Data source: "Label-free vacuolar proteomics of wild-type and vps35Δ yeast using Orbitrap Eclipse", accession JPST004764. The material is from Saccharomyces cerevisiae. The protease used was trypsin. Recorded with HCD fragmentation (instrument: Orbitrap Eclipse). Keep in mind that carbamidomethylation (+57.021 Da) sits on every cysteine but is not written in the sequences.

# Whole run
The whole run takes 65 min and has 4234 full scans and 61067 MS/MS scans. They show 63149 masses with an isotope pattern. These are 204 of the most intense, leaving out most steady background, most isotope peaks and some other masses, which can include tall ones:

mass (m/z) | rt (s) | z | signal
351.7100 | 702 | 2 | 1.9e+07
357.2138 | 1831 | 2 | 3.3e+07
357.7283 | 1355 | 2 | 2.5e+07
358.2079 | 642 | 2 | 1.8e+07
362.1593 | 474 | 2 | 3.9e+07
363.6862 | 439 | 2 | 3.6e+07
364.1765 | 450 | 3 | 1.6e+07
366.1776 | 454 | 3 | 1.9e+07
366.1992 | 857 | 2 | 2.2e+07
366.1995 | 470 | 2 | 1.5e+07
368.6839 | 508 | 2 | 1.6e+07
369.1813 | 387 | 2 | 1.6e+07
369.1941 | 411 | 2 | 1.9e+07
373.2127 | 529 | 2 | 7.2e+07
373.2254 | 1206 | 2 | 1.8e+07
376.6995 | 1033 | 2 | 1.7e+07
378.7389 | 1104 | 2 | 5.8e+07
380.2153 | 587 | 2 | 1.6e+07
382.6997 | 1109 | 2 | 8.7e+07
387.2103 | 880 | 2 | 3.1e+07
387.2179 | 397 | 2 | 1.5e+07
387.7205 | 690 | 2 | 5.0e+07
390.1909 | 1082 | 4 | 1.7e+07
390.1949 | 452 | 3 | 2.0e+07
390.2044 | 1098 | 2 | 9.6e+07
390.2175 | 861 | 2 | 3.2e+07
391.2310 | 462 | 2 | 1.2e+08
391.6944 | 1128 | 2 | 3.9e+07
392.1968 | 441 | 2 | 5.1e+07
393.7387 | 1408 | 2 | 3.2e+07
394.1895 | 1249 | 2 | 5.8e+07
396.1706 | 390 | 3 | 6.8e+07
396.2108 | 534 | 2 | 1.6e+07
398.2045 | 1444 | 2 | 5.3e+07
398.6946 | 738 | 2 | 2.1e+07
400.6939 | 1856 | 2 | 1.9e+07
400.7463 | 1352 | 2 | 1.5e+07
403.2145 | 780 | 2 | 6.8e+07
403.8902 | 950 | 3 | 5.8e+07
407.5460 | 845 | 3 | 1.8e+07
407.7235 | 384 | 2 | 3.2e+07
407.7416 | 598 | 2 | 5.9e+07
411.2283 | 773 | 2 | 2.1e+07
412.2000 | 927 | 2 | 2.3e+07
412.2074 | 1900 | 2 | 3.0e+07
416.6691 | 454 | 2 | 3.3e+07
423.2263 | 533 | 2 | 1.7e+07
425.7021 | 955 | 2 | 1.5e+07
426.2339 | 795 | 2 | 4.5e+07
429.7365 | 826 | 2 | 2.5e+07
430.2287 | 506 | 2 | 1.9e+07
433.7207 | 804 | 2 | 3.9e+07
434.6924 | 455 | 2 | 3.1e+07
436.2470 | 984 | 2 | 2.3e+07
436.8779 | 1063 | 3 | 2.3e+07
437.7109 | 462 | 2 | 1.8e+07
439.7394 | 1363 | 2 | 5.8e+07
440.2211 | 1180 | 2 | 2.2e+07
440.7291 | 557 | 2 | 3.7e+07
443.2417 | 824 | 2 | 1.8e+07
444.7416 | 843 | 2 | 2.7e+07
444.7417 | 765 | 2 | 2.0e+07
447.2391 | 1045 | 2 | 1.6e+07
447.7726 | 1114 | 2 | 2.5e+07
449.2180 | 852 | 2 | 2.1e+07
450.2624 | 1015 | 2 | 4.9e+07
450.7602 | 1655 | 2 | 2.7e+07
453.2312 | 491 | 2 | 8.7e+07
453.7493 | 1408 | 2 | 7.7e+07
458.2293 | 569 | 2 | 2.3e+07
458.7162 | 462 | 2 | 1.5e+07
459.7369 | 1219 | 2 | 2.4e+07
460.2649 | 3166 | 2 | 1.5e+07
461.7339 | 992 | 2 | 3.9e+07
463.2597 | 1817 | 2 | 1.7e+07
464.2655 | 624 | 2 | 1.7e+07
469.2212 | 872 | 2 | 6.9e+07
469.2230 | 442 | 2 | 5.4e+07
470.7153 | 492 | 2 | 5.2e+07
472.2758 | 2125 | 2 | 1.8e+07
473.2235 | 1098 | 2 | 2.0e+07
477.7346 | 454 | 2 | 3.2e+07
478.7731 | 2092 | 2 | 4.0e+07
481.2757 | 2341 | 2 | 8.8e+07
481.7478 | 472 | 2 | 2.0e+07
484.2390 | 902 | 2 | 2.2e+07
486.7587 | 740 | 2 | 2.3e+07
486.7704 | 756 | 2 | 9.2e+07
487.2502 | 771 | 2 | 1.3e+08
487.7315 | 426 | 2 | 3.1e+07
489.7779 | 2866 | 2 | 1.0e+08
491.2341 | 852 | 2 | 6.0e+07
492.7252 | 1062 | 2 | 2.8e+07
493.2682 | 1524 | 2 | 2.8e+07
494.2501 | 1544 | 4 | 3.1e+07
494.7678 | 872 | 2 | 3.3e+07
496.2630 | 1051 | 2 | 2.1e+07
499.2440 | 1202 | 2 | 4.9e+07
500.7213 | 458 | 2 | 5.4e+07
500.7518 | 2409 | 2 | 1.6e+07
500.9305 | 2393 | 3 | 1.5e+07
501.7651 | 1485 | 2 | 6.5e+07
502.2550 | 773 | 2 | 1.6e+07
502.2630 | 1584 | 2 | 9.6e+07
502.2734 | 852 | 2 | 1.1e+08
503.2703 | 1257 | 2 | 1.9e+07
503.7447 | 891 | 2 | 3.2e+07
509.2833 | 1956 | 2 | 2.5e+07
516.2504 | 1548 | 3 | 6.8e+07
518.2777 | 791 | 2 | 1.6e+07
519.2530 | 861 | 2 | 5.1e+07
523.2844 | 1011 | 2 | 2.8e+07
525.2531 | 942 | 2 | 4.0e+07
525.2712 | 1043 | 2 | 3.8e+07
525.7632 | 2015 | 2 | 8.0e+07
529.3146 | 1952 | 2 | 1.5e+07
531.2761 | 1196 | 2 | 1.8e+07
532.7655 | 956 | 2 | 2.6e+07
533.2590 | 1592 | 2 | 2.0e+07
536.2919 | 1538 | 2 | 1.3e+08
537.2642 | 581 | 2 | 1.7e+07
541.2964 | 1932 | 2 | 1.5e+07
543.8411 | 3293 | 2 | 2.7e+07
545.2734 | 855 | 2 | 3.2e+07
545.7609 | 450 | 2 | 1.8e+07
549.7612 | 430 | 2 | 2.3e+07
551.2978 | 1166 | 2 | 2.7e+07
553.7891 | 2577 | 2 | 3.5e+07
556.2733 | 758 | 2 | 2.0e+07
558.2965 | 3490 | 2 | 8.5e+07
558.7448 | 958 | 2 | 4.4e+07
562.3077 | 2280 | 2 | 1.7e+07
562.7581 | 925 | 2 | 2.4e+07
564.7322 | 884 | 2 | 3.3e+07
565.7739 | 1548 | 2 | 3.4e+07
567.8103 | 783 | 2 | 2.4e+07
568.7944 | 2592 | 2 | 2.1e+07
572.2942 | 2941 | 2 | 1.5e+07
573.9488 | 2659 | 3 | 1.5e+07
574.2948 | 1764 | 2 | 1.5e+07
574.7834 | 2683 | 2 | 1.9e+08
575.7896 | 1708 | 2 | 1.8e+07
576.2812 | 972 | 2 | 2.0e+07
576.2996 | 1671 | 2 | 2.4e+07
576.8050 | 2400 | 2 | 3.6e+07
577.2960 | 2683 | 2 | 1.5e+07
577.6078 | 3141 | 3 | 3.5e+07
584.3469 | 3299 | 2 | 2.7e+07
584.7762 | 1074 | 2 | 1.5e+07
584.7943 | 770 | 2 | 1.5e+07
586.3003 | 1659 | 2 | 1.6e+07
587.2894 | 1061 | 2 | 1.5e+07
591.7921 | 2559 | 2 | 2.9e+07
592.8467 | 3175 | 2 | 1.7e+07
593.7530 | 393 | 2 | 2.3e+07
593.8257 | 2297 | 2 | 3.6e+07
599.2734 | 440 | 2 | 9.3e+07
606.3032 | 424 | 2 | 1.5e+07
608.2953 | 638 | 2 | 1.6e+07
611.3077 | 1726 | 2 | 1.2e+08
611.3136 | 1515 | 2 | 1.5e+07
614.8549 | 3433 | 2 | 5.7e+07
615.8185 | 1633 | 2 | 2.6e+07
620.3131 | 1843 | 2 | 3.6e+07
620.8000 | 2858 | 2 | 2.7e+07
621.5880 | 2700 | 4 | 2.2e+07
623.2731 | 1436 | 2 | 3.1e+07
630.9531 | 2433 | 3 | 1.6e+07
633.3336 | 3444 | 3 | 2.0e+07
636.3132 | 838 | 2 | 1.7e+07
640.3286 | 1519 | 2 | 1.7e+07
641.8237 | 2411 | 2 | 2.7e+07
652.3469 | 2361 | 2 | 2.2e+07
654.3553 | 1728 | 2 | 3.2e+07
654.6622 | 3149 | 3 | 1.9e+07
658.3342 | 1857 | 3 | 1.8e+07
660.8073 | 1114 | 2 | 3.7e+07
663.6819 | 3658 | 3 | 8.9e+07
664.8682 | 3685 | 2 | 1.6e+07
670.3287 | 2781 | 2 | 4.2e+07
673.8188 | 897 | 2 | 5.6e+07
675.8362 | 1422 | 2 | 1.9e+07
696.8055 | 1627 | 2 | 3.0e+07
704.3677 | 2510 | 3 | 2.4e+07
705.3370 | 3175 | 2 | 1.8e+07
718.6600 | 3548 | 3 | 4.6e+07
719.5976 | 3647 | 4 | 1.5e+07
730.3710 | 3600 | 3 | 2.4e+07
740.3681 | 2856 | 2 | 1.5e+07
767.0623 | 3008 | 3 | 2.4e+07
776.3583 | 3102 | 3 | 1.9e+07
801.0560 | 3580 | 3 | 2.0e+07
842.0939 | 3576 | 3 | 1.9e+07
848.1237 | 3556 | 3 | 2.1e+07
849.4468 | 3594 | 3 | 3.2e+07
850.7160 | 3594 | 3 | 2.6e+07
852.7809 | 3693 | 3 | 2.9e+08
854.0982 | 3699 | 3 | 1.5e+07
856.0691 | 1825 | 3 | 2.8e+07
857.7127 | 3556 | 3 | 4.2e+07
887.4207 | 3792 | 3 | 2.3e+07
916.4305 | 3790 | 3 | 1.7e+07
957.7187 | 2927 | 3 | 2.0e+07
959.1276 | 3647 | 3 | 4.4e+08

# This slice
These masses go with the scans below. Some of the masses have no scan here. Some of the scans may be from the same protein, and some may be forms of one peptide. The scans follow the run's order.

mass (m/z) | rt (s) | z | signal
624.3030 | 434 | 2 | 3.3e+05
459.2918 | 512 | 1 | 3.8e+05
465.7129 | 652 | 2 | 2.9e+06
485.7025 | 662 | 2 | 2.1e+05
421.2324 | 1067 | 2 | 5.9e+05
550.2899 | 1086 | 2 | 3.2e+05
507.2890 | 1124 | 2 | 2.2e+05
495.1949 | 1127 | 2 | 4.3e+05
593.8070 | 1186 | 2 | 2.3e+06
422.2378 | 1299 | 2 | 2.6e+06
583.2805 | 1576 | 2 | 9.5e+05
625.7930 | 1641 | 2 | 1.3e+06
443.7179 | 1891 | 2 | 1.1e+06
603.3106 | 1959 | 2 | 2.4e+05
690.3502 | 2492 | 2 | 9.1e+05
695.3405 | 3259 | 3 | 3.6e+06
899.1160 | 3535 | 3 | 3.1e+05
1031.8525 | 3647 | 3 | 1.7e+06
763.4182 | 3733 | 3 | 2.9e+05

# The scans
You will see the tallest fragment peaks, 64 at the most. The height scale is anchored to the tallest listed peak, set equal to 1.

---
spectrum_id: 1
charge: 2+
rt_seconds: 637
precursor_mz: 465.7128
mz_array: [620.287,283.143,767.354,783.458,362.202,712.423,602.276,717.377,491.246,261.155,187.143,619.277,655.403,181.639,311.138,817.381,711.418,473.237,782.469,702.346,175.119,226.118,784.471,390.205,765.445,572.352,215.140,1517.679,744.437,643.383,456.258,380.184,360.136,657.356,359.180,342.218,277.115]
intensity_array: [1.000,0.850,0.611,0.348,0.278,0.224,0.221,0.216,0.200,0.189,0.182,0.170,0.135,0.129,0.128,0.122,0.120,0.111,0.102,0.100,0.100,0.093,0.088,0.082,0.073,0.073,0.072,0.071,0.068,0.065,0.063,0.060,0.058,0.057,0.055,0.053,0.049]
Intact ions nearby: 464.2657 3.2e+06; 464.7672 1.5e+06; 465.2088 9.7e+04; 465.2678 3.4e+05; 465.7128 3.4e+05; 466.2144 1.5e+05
Assignments: {"y5": 620.287, "a2": 283.143, "y6": 767.354, "y3": 362.202, "y5-H2O": 602.276, "y4": 491.246, "y2": 261.155, "b2": 311.138, "y4-H2O": 473.237, "int. FE": 277.115}
Possible sequences:
* YFEETNK - high

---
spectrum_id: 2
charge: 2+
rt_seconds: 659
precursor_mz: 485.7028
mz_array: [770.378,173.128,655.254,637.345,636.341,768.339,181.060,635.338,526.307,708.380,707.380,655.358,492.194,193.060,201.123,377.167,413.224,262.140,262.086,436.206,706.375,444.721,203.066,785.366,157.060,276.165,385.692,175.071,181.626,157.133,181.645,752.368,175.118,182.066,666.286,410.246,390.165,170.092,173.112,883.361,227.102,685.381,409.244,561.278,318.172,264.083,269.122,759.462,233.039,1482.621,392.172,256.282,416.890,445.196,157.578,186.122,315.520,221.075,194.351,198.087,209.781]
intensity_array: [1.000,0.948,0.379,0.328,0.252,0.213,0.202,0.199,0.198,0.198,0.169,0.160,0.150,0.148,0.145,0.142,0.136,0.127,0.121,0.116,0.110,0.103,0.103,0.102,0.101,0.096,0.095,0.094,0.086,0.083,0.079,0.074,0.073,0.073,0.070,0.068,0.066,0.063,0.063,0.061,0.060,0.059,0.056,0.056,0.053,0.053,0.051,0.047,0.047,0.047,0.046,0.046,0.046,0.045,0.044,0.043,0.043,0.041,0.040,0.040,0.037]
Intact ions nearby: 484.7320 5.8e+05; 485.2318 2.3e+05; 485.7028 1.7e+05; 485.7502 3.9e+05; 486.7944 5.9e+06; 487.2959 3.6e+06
Assignments: {"y5": 655.254, "y6": 768.339, "y4": 492.194, "y3": 377.167, "y2": 262.140, "b2": 203.066, "a2": 175.071, "y7": 883.361}
Possible sequences:
* SDIYDDDK - high

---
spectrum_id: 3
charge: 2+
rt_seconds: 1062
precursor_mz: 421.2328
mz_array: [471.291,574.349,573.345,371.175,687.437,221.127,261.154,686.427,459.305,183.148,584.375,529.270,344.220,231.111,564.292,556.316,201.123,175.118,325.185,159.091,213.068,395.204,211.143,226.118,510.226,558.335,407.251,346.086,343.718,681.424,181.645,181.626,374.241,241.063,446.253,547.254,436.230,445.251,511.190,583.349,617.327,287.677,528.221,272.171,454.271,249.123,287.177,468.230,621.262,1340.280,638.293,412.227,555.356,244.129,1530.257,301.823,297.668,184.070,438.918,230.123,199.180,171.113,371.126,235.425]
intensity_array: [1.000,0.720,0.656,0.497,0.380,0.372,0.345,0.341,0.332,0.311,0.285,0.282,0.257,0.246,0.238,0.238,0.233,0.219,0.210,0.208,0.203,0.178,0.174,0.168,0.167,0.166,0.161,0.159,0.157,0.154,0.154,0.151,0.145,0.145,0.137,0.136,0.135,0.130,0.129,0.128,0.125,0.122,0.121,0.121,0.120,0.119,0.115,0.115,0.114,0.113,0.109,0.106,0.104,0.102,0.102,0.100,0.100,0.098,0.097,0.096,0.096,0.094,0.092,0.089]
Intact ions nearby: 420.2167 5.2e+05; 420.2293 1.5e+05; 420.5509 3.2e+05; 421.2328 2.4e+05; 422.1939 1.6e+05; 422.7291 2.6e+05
Assignments: {"y4": 471.291, "b3": 371.175, "y2": 261.154, "y5": 584.375, "int. PLN": 325.185, "y6": 681.424, "y3": 374.241, "y4-NH3": 454.271, "b4": 468.230, "p-H2O(2+)": 412.227, "y2-NH3": 244.129}
Possible sequences:
* CPLPLNK - high

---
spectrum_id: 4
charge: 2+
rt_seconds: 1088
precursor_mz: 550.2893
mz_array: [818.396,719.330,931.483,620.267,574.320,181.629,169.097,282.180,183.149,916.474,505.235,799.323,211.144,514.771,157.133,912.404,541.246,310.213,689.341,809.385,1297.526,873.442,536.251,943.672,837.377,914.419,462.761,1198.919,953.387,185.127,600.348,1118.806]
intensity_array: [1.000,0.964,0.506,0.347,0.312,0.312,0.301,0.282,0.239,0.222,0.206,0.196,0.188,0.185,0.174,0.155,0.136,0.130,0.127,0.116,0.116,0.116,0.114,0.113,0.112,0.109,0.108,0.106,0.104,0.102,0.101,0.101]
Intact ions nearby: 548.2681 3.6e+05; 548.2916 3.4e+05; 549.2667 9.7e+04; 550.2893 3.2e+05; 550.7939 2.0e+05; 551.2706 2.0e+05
Assignments: {"y7": 818.396, "y6": 719.330, "y8": 931.483, "y5": 620.267, "b2": 169.097, "b3": 282.180, "int. PI-CO": 183.149, "y4": 505.235, "int. PI": 211.144, "y9(2+)": 514.771, "int. PIV": 310.213}
Possible sequences:
* APIVVDDNTR - high

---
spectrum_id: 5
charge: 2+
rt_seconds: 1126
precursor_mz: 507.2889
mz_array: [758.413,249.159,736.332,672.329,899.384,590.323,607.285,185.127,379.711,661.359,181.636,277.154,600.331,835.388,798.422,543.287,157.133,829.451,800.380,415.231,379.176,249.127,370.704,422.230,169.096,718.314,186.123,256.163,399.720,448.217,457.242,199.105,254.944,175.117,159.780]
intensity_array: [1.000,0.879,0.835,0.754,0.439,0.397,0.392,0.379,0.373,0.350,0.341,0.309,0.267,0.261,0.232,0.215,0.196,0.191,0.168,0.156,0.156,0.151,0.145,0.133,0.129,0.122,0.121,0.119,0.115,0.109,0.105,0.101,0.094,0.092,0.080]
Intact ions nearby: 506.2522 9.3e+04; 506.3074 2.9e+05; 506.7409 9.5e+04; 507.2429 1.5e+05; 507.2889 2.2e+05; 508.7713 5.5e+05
Assignments: {"y7": 758.413, "y5": 590.323, "b2": 185.127, "y7(2+)": 379.711, "y6": 661.359, "a2": 157.133, "y8": 829.451, "y8(2+)": 415.231, "y7-H2O(2+)": 370.704, "b3": 256.163, "y1": 175.117}
Possible sequences:
* LAAPATSINR - high

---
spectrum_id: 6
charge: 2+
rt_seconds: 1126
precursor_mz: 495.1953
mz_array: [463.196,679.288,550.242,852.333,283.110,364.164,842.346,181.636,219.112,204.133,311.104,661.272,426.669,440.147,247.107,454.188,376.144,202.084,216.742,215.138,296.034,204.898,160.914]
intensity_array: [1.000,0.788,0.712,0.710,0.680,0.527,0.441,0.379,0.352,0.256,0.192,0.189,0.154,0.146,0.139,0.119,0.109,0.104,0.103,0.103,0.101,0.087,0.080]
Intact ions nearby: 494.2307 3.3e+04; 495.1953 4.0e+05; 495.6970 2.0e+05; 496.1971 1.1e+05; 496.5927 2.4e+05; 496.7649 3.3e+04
Assignments: {"p-CH4SO(2+)": 463.196, "y5": 679.288, "y4": 550.242, "a2": 283.110, "y3": 364.164, "y6": 842.346, "y2": 204.133, "b2": 311.104, "y5-H2O": 661.272, "b3": 440.147, "b2-CH4SO": 247.107}
Possible sequences:
* M[Oxidation]YEWCGK - high

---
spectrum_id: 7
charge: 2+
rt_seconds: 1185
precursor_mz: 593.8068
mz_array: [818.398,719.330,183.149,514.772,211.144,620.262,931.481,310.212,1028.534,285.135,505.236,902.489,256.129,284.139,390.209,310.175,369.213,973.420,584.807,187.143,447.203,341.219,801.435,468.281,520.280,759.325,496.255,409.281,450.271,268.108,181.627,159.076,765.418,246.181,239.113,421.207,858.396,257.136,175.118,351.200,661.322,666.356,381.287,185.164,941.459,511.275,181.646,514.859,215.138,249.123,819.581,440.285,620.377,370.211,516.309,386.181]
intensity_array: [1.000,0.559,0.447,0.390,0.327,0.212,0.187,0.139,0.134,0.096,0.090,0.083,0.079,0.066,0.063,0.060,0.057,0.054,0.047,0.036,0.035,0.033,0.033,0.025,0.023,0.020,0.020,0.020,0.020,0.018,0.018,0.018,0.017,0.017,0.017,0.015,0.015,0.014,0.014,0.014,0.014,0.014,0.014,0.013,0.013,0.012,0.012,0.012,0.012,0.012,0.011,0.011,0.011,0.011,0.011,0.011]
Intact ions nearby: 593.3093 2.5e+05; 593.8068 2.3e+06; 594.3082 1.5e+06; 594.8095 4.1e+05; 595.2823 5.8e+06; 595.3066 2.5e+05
Compared with scan 4, the neutral mass is about 87.03 Da heavier. The peaks in common include that scan's y4, y5, y6, y7, y8 and y9(2+). Moved by the same mass: that scan's b2 to 256.129 (b3 here), b3 to 369.213 (b4 here).
Assignments: {"y7": 818.398, "y6": 719.330, "int. PI-CO": 183.149, "y9(2+)": 514.772, "int. PI": 211.144, "y5": 620.262, "y8": 931.481, "int. PIV": 310.212, "y9": 1028.534, "y4": 505.236, "b3": 256.129, "y3": 390.209, "b4": 369.213, "a4": 341.219, "b5": 468.281, "int. PIVV": 409.281, "b5-H2O": 450.271, "b2": 159.076, "y1": 175.118, "b4-H2O": 351.200, "a5": 440.285}
Possible sequences:
* SAPIVVDDNTR - high

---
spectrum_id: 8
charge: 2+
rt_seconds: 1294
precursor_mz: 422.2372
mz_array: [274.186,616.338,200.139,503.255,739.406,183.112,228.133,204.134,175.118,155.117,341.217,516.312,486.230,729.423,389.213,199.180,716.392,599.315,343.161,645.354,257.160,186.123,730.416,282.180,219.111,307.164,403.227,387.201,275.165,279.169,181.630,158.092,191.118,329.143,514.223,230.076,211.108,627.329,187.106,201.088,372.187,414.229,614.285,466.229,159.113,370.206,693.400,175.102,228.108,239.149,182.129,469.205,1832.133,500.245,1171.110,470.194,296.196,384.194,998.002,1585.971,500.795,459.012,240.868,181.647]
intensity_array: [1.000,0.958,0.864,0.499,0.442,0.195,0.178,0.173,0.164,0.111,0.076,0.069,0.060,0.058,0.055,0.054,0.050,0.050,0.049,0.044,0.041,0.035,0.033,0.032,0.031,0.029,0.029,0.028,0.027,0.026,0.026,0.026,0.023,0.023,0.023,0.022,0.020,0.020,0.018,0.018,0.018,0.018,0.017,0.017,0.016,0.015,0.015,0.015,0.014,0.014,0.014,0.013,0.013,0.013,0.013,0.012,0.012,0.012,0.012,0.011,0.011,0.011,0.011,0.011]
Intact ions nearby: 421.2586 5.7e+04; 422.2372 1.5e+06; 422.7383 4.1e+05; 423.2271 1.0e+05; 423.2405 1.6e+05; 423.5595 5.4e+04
Assignments: {"y2": 274.186, "y5": 616.338, "a2": 200.139, "y4": 503.255, "b2": 228.133, "y1": 175.118, "b3": 341.217, "y4-NH3": 486.230, "y6": 729.423, "y3": 389.213, "y5-NH3": 599.315, "int. IND": 343.161, "y2-NH3": 257.160, "y1-NH3": 158.092, "int. NDV": 329.143, "int. ND": 230.076, "b2-NH3": 211.108, "y3-NH3": 372.187}
Possible sequences:
* NLINDVR - high

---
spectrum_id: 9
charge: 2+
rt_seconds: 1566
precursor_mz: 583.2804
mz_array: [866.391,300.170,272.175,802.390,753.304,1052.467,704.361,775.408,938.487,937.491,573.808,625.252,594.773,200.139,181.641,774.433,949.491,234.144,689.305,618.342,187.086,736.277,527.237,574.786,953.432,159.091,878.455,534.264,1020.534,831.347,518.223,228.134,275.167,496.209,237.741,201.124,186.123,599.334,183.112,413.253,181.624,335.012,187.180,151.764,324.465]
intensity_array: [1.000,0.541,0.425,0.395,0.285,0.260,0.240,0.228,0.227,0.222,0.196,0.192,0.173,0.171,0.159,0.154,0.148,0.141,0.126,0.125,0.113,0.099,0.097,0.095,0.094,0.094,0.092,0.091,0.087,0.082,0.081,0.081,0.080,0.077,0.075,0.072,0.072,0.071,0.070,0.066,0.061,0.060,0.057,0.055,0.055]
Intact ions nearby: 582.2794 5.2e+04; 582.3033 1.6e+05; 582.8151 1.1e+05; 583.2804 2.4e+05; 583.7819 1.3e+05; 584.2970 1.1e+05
Assignments: {"y7": 866.391, "b2": 300.170, "a2": 272.175, "y7-CH4SO": 802.390, "y6": 753.304, "y8": 1052.467, "y5": 625.252, "y2": 234.144, "y6-CH4SO": 689.305, "y6-NH3": 736.277, "imm. W": 159.091, "y8-NH3(2+)": 518.223, "y4": 496.209, "b3": 413.253}
Possible sequences:
* IWLQEM[Oxidation]DSK - high

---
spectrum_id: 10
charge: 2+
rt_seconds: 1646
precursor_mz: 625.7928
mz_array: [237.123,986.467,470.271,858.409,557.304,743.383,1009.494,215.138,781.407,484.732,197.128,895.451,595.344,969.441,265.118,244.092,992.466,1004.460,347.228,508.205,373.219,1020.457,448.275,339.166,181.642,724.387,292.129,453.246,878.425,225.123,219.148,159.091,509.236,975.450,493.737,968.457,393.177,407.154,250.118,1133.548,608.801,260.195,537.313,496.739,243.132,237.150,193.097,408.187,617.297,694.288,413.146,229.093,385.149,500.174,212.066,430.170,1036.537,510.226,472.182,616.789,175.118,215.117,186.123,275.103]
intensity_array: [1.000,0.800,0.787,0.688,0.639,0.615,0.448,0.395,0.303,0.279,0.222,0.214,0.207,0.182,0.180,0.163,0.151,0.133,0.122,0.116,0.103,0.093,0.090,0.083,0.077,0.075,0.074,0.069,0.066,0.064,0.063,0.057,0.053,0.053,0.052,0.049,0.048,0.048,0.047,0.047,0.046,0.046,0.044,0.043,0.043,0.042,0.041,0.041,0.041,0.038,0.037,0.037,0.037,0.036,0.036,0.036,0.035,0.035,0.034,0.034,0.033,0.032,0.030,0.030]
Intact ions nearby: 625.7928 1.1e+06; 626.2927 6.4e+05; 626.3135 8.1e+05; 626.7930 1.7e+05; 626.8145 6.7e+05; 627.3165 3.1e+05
Assignments: {"a2": 237.123, "y8": 986.467, "y4": 470.271, "y7": 858.409, "y5": 557.304, "y6": 743.383, "y8-H2O(2+)": 484.732, "y8-NH3": 969.441, "b2": 265.118, "int. QD": 244.092, "b4": 508.205, "y3": 373.219, "int. YQ": 292.129, "y4-NH3": 453.246, "imm. W": 159.091, "y8(2+)": 493.737, "y8-H2O": 968.457, "b3": 393.177, "int. YQD": 407.154, "b5": 694.288, "int. QDW": 430.170, "p-H2O(2+)": 616.789, "y1": 175.118}
Possible sequences:
* TYQDWSPPTR - high
Probably co-isolated: EINNGEFTSIK [z=2] - b2 243.132, y2 260.195, y3 347.228, y4 448.275, y5 595.344, y6 724.387, y7 781.407, y8 895.451, y9 1009.494

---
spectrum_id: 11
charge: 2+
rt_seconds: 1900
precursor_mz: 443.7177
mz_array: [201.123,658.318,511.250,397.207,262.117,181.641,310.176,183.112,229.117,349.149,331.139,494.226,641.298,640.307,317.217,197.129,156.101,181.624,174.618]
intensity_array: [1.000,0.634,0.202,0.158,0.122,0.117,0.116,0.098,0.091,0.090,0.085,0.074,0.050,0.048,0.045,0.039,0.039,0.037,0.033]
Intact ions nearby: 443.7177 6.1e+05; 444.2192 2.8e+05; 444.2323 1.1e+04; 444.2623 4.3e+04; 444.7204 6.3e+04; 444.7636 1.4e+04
Assignments: {"a2": 201.123, "y5": 658.318, "y4": 511.250, "y3": 397.207, "int. FN": 262.117, "y2": 310.176, "b2": 229.117, "int. FNS": 349.149, "int. FNS-H2O": 331.139, "y4-NH3": 494.226, "y5-NH3": 641.298, "y5-H2O": 640.307}
Possible sequences:
* DLFNSYK - high

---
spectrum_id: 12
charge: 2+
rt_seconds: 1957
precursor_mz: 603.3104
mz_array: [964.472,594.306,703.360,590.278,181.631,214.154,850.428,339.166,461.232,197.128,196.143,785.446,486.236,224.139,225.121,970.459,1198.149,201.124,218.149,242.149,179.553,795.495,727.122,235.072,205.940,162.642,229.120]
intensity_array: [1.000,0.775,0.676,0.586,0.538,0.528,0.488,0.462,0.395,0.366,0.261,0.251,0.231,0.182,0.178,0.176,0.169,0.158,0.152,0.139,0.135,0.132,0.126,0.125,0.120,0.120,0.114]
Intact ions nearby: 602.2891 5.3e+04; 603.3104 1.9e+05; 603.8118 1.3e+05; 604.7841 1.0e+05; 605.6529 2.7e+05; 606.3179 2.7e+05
Assignments: {"y8": 964.472, "p-H2O(2+)": 594.306, "y6": 703.360, "y5": 590.278, "a2": 214.154, "y7": 850.428, "b3-NH3": 339.166, "y4": 461.232, "b4-NH3": 486.236, "b2-H2O": 224.139, "b2-NH3": 225.121, "b8-H2O": 970.459, "y2-NH3": 201.124, "y2": 218.149, "b2": 242.149}
Possible sequences:
* QINFLENEAK - high

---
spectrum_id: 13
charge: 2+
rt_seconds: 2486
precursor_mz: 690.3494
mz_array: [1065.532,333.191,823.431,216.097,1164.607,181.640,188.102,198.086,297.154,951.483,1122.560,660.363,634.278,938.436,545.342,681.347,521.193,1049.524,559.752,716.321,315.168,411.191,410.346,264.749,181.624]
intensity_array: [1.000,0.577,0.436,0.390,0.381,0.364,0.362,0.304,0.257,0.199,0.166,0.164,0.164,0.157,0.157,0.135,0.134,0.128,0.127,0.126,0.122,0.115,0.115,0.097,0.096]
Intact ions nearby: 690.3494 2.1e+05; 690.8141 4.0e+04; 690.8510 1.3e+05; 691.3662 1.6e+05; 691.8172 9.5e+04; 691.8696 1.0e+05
Assignments: {"y8": 1065.532, "y2": 333.191, "y6": 823.431, "b2": 216.097, "y9": 1164.607, "a2": 188.102, "b2-H2O": 198.086, "b3-H2O": 297.154, "y7": 951.483, "y5": 660.363, "y4": 545.342, "p-H2O(2+)": 681.347, "int. NQYD": 521.193, "b3": 315.168}
Possible sequences:
* NTVNQYDLVWK - high

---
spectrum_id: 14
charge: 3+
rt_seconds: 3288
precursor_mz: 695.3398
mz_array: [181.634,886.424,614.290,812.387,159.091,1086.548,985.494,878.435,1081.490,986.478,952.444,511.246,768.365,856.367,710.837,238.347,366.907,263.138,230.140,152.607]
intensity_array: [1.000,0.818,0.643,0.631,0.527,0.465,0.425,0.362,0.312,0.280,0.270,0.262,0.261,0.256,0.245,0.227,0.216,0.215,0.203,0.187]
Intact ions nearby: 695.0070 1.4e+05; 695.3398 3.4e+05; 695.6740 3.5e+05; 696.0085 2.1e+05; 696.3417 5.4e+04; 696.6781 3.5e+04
Assignments: {"y7": 886.424, "b5": 614.290, "b7": 812.387, "imm. W": 159.091, "y9": 1086.548, "y8": 985.494, "b9-H2O": 1081.490, "y4": 511.246}
Possible sequences:
* INRDDPTWTVDLFNSYK - fairly high

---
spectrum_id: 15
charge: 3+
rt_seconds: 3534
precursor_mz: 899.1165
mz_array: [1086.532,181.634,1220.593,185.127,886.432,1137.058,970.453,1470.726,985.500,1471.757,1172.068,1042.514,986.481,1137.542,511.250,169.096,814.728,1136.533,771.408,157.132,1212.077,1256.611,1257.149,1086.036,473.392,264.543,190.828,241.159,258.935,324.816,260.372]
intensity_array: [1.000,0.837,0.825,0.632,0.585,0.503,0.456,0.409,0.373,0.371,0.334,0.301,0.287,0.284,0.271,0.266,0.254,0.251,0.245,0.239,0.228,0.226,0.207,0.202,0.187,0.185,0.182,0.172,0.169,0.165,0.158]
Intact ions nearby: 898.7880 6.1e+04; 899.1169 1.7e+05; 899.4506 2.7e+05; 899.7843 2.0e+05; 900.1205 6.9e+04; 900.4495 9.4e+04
Against scan 14, this peptide measures about 611.33 Da heavier. Shared peaks include that scan's y4, y7, y8 and y9.
Assignments: {"y9": 1086.532, "y21(2+)": 1220.593, "b2": 185.127, "y7": 886.432, "y12": 1470.726, "y8": 985.500, "y20(2+)": 1172.068, "y17(2+)": 1042.514, "y4": 511.250, "int. AP": 169.096, "y19(2+)": 1136.533, "y6": 771.408, "a2": 157.132, "y21-NH3(2+)": 1212.077, "y18(2+)": 1086.036}
Possible sequences:
* LAAPATSINRDDPTWTVDLFNSYK - high

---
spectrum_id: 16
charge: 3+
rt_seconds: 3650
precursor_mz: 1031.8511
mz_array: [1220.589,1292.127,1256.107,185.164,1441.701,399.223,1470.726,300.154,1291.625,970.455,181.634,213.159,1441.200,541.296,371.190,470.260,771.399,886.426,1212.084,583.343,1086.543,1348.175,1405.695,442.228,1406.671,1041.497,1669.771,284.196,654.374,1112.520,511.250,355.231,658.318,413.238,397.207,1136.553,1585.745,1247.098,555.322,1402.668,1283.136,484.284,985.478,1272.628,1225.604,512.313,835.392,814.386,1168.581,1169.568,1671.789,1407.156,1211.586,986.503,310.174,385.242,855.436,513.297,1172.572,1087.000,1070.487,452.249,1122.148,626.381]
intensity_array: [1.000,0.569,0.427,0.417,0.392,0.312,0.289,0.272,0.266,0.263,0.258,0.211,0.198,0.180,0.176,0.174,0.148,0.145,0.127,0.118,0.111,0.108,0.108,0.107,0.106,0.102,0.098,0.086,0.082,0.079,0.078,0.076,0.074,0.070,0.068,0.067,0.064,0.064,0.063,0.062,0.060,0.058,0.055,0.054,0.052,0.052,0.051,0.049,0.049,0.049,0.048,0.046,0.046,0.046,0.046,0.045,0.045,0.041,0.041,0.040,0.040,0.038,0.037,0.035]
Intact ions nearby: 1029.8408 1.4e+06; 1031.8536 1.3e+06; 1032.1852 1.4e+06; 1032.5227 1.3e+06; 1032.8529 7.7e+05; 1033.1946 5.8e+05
Relative to scan 15, this peptide measures about 398.20 Da heavier. Shared peaks include that scan's y4, y6, y7, y9, y12, y19(2+) and y21(2+). Moved by the same mass: scan 15's b2 to 583.343 (b6 here).
Assignments: {"y21(2+)": 1220.589, "y23(2+) M+1": 1292.127, "y22(2+)": 1256.107, "a2": 185.164, "y26(2+) M+1": 1441.701, "b4": 399.223, "y12": 1470.726, "int. IAD": 300.154, "y23(2+)": 1291.625, "b2": 213.159, "y26(2+)": 1441.200, "int. ADLA": 371.190, "int. PATSI": 470.260, "y6": 771.399, "y7": 886.426, "y21-NH3(2+)": 1212.084, "b6": 583.343, "y9": 1086.543, "y24(2+)": 1348.175, "y25(2+)": 1405.695, "b3": 284.196, "b7": 654.374, "y4": 511.250, "y5": 658.318, "int. IADL": 413.238, "y3": 397.207, "y19(2+)": 1136.553, "y13": 1585.745, "y22-H2O(2+)": 1247.098, "b24-H2O(2+)": 1283.136, "y10": 1272.628, "b5": 512.313, "y21-H2O(2+)": 1211.586, "y2": 310.174, "a7": 626.381}
Possible sequences:
* VIADLAAPATSINRDDPTWTVDLFNSYK - high

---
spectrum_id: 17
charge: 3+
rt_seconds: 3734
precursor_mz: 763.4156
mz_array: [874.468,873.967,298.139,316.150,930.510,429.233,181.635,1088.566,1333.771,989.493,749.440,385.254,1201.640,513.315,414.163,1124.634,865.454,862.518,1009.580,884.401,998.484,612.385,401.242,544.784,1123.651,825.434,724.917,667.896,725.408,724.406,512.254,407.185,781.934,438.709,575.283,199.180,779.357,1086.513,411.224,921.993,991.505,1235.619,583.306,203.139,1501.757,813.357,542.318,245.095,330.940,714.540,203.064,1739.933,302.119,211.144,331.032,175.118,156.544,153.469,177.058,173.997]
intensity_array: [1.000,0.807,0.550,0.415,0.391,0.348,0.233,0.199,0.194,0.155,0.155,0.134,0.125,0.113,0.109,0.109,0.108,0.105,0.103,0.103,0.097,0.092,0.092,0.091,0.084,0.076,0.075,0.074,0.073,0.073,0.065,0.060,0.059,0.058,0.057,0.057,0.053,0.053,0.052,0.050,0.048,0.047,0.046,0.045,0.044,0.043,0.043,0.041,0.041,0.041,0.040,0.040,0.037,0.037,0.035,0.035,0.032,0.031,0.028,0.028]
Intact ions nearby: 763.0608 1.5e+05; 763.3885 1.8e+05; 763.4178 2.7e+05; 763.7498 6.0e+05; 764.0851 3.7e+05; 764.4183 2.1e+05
Assignments: {"y15(2+) M+1": 874.468, "y15(2+)": 873.967, "b3-H2O": 298.139, "b3": 316.150, "y16(2+)": 930.510, "b4": 429.233, "y11": 1333.771, "y6": 749.440, "y3": 385.254, "y4": 513.315, "int. PSDN": 414.163, "y15-NH3(2+)": 865.454, "y7": 862.518, "y8": 1009.580, "y5": 612.385, "y9": 1123.651, "y14(2+)": 825.434, "y12(2+)": 724.406, "y13(2+)": 781.934, "b4-H2O": 411.224, "y16-NH3(2+)": 921.993, "b5": 542.318, "b2": 203.064, "int. LP": 211.144, "y1": 175.118}
Possible sequences:
* DSLILPSDNPLNFLHVQPLR - high

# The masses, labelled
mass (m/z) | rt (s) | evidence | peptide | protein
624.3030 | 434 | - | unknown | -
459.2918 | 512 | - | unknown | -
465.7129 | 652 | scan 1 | YFEETNK | GAS1
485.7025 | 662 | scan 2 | SDIYDDDK | YMR160W
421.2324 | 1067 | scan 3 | CPLPLNK | YMR160W
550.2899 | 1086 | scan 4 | APIVVDDNTR | YMR160W
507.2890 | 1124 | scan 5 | LAAPATSINR | GAS1
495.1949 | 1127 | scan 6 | M[Oxidation]YEWCGK | GAS1
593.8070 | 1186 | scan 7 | SAPIVVDDNTR | YMR160W
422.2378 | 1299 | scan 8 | NLINDVR | YMR160W
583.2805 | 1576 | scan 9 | IWLQEM[Oxidation]DSK | YMR160W
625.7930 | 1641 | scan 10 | TYQDWSPPTR | YMR160W
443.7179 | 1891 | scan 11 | DLFNSYK | GAS1
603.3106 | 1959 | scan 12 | QINFLENEAK | YMR160W
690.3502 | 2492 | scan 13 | NTVNQYDLVWK | YMR160W
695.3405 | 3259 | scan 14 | INRDDPTWTVDLFNSYK | GAS1
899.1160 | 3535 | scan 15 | LAAPATSINRDDPTWTVDLFNSYK | GAS1
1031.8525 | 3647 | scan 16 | VIADLAAPATSINRDDPTWTVDLFNSYK | GAS1
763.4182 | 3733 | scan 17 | DSLILPSDNPLNFLHVQPLR | YMR160W

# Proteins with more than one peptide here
- Scans 1, 5, 6, 11, 14, 15 and 16: 7 peptides of 1,3-beta-glucanosyltransferase GAS1 (GAS1, P22146). These scans cover residues 114-141, 230-236 and 296-302 of its 559 residues.
- Scans 2, 3, 4, 7, 8, 9, 10, 12, 13 and 17: 10 peptides of Uncharacterized protein YMR160W (YMR160W, Q03823). These scans cover residues 100-110, 118-127, 172-178, 194-213, 603-611, 666-673, 708-718, 779-788 and 808-814 of its 816 residues.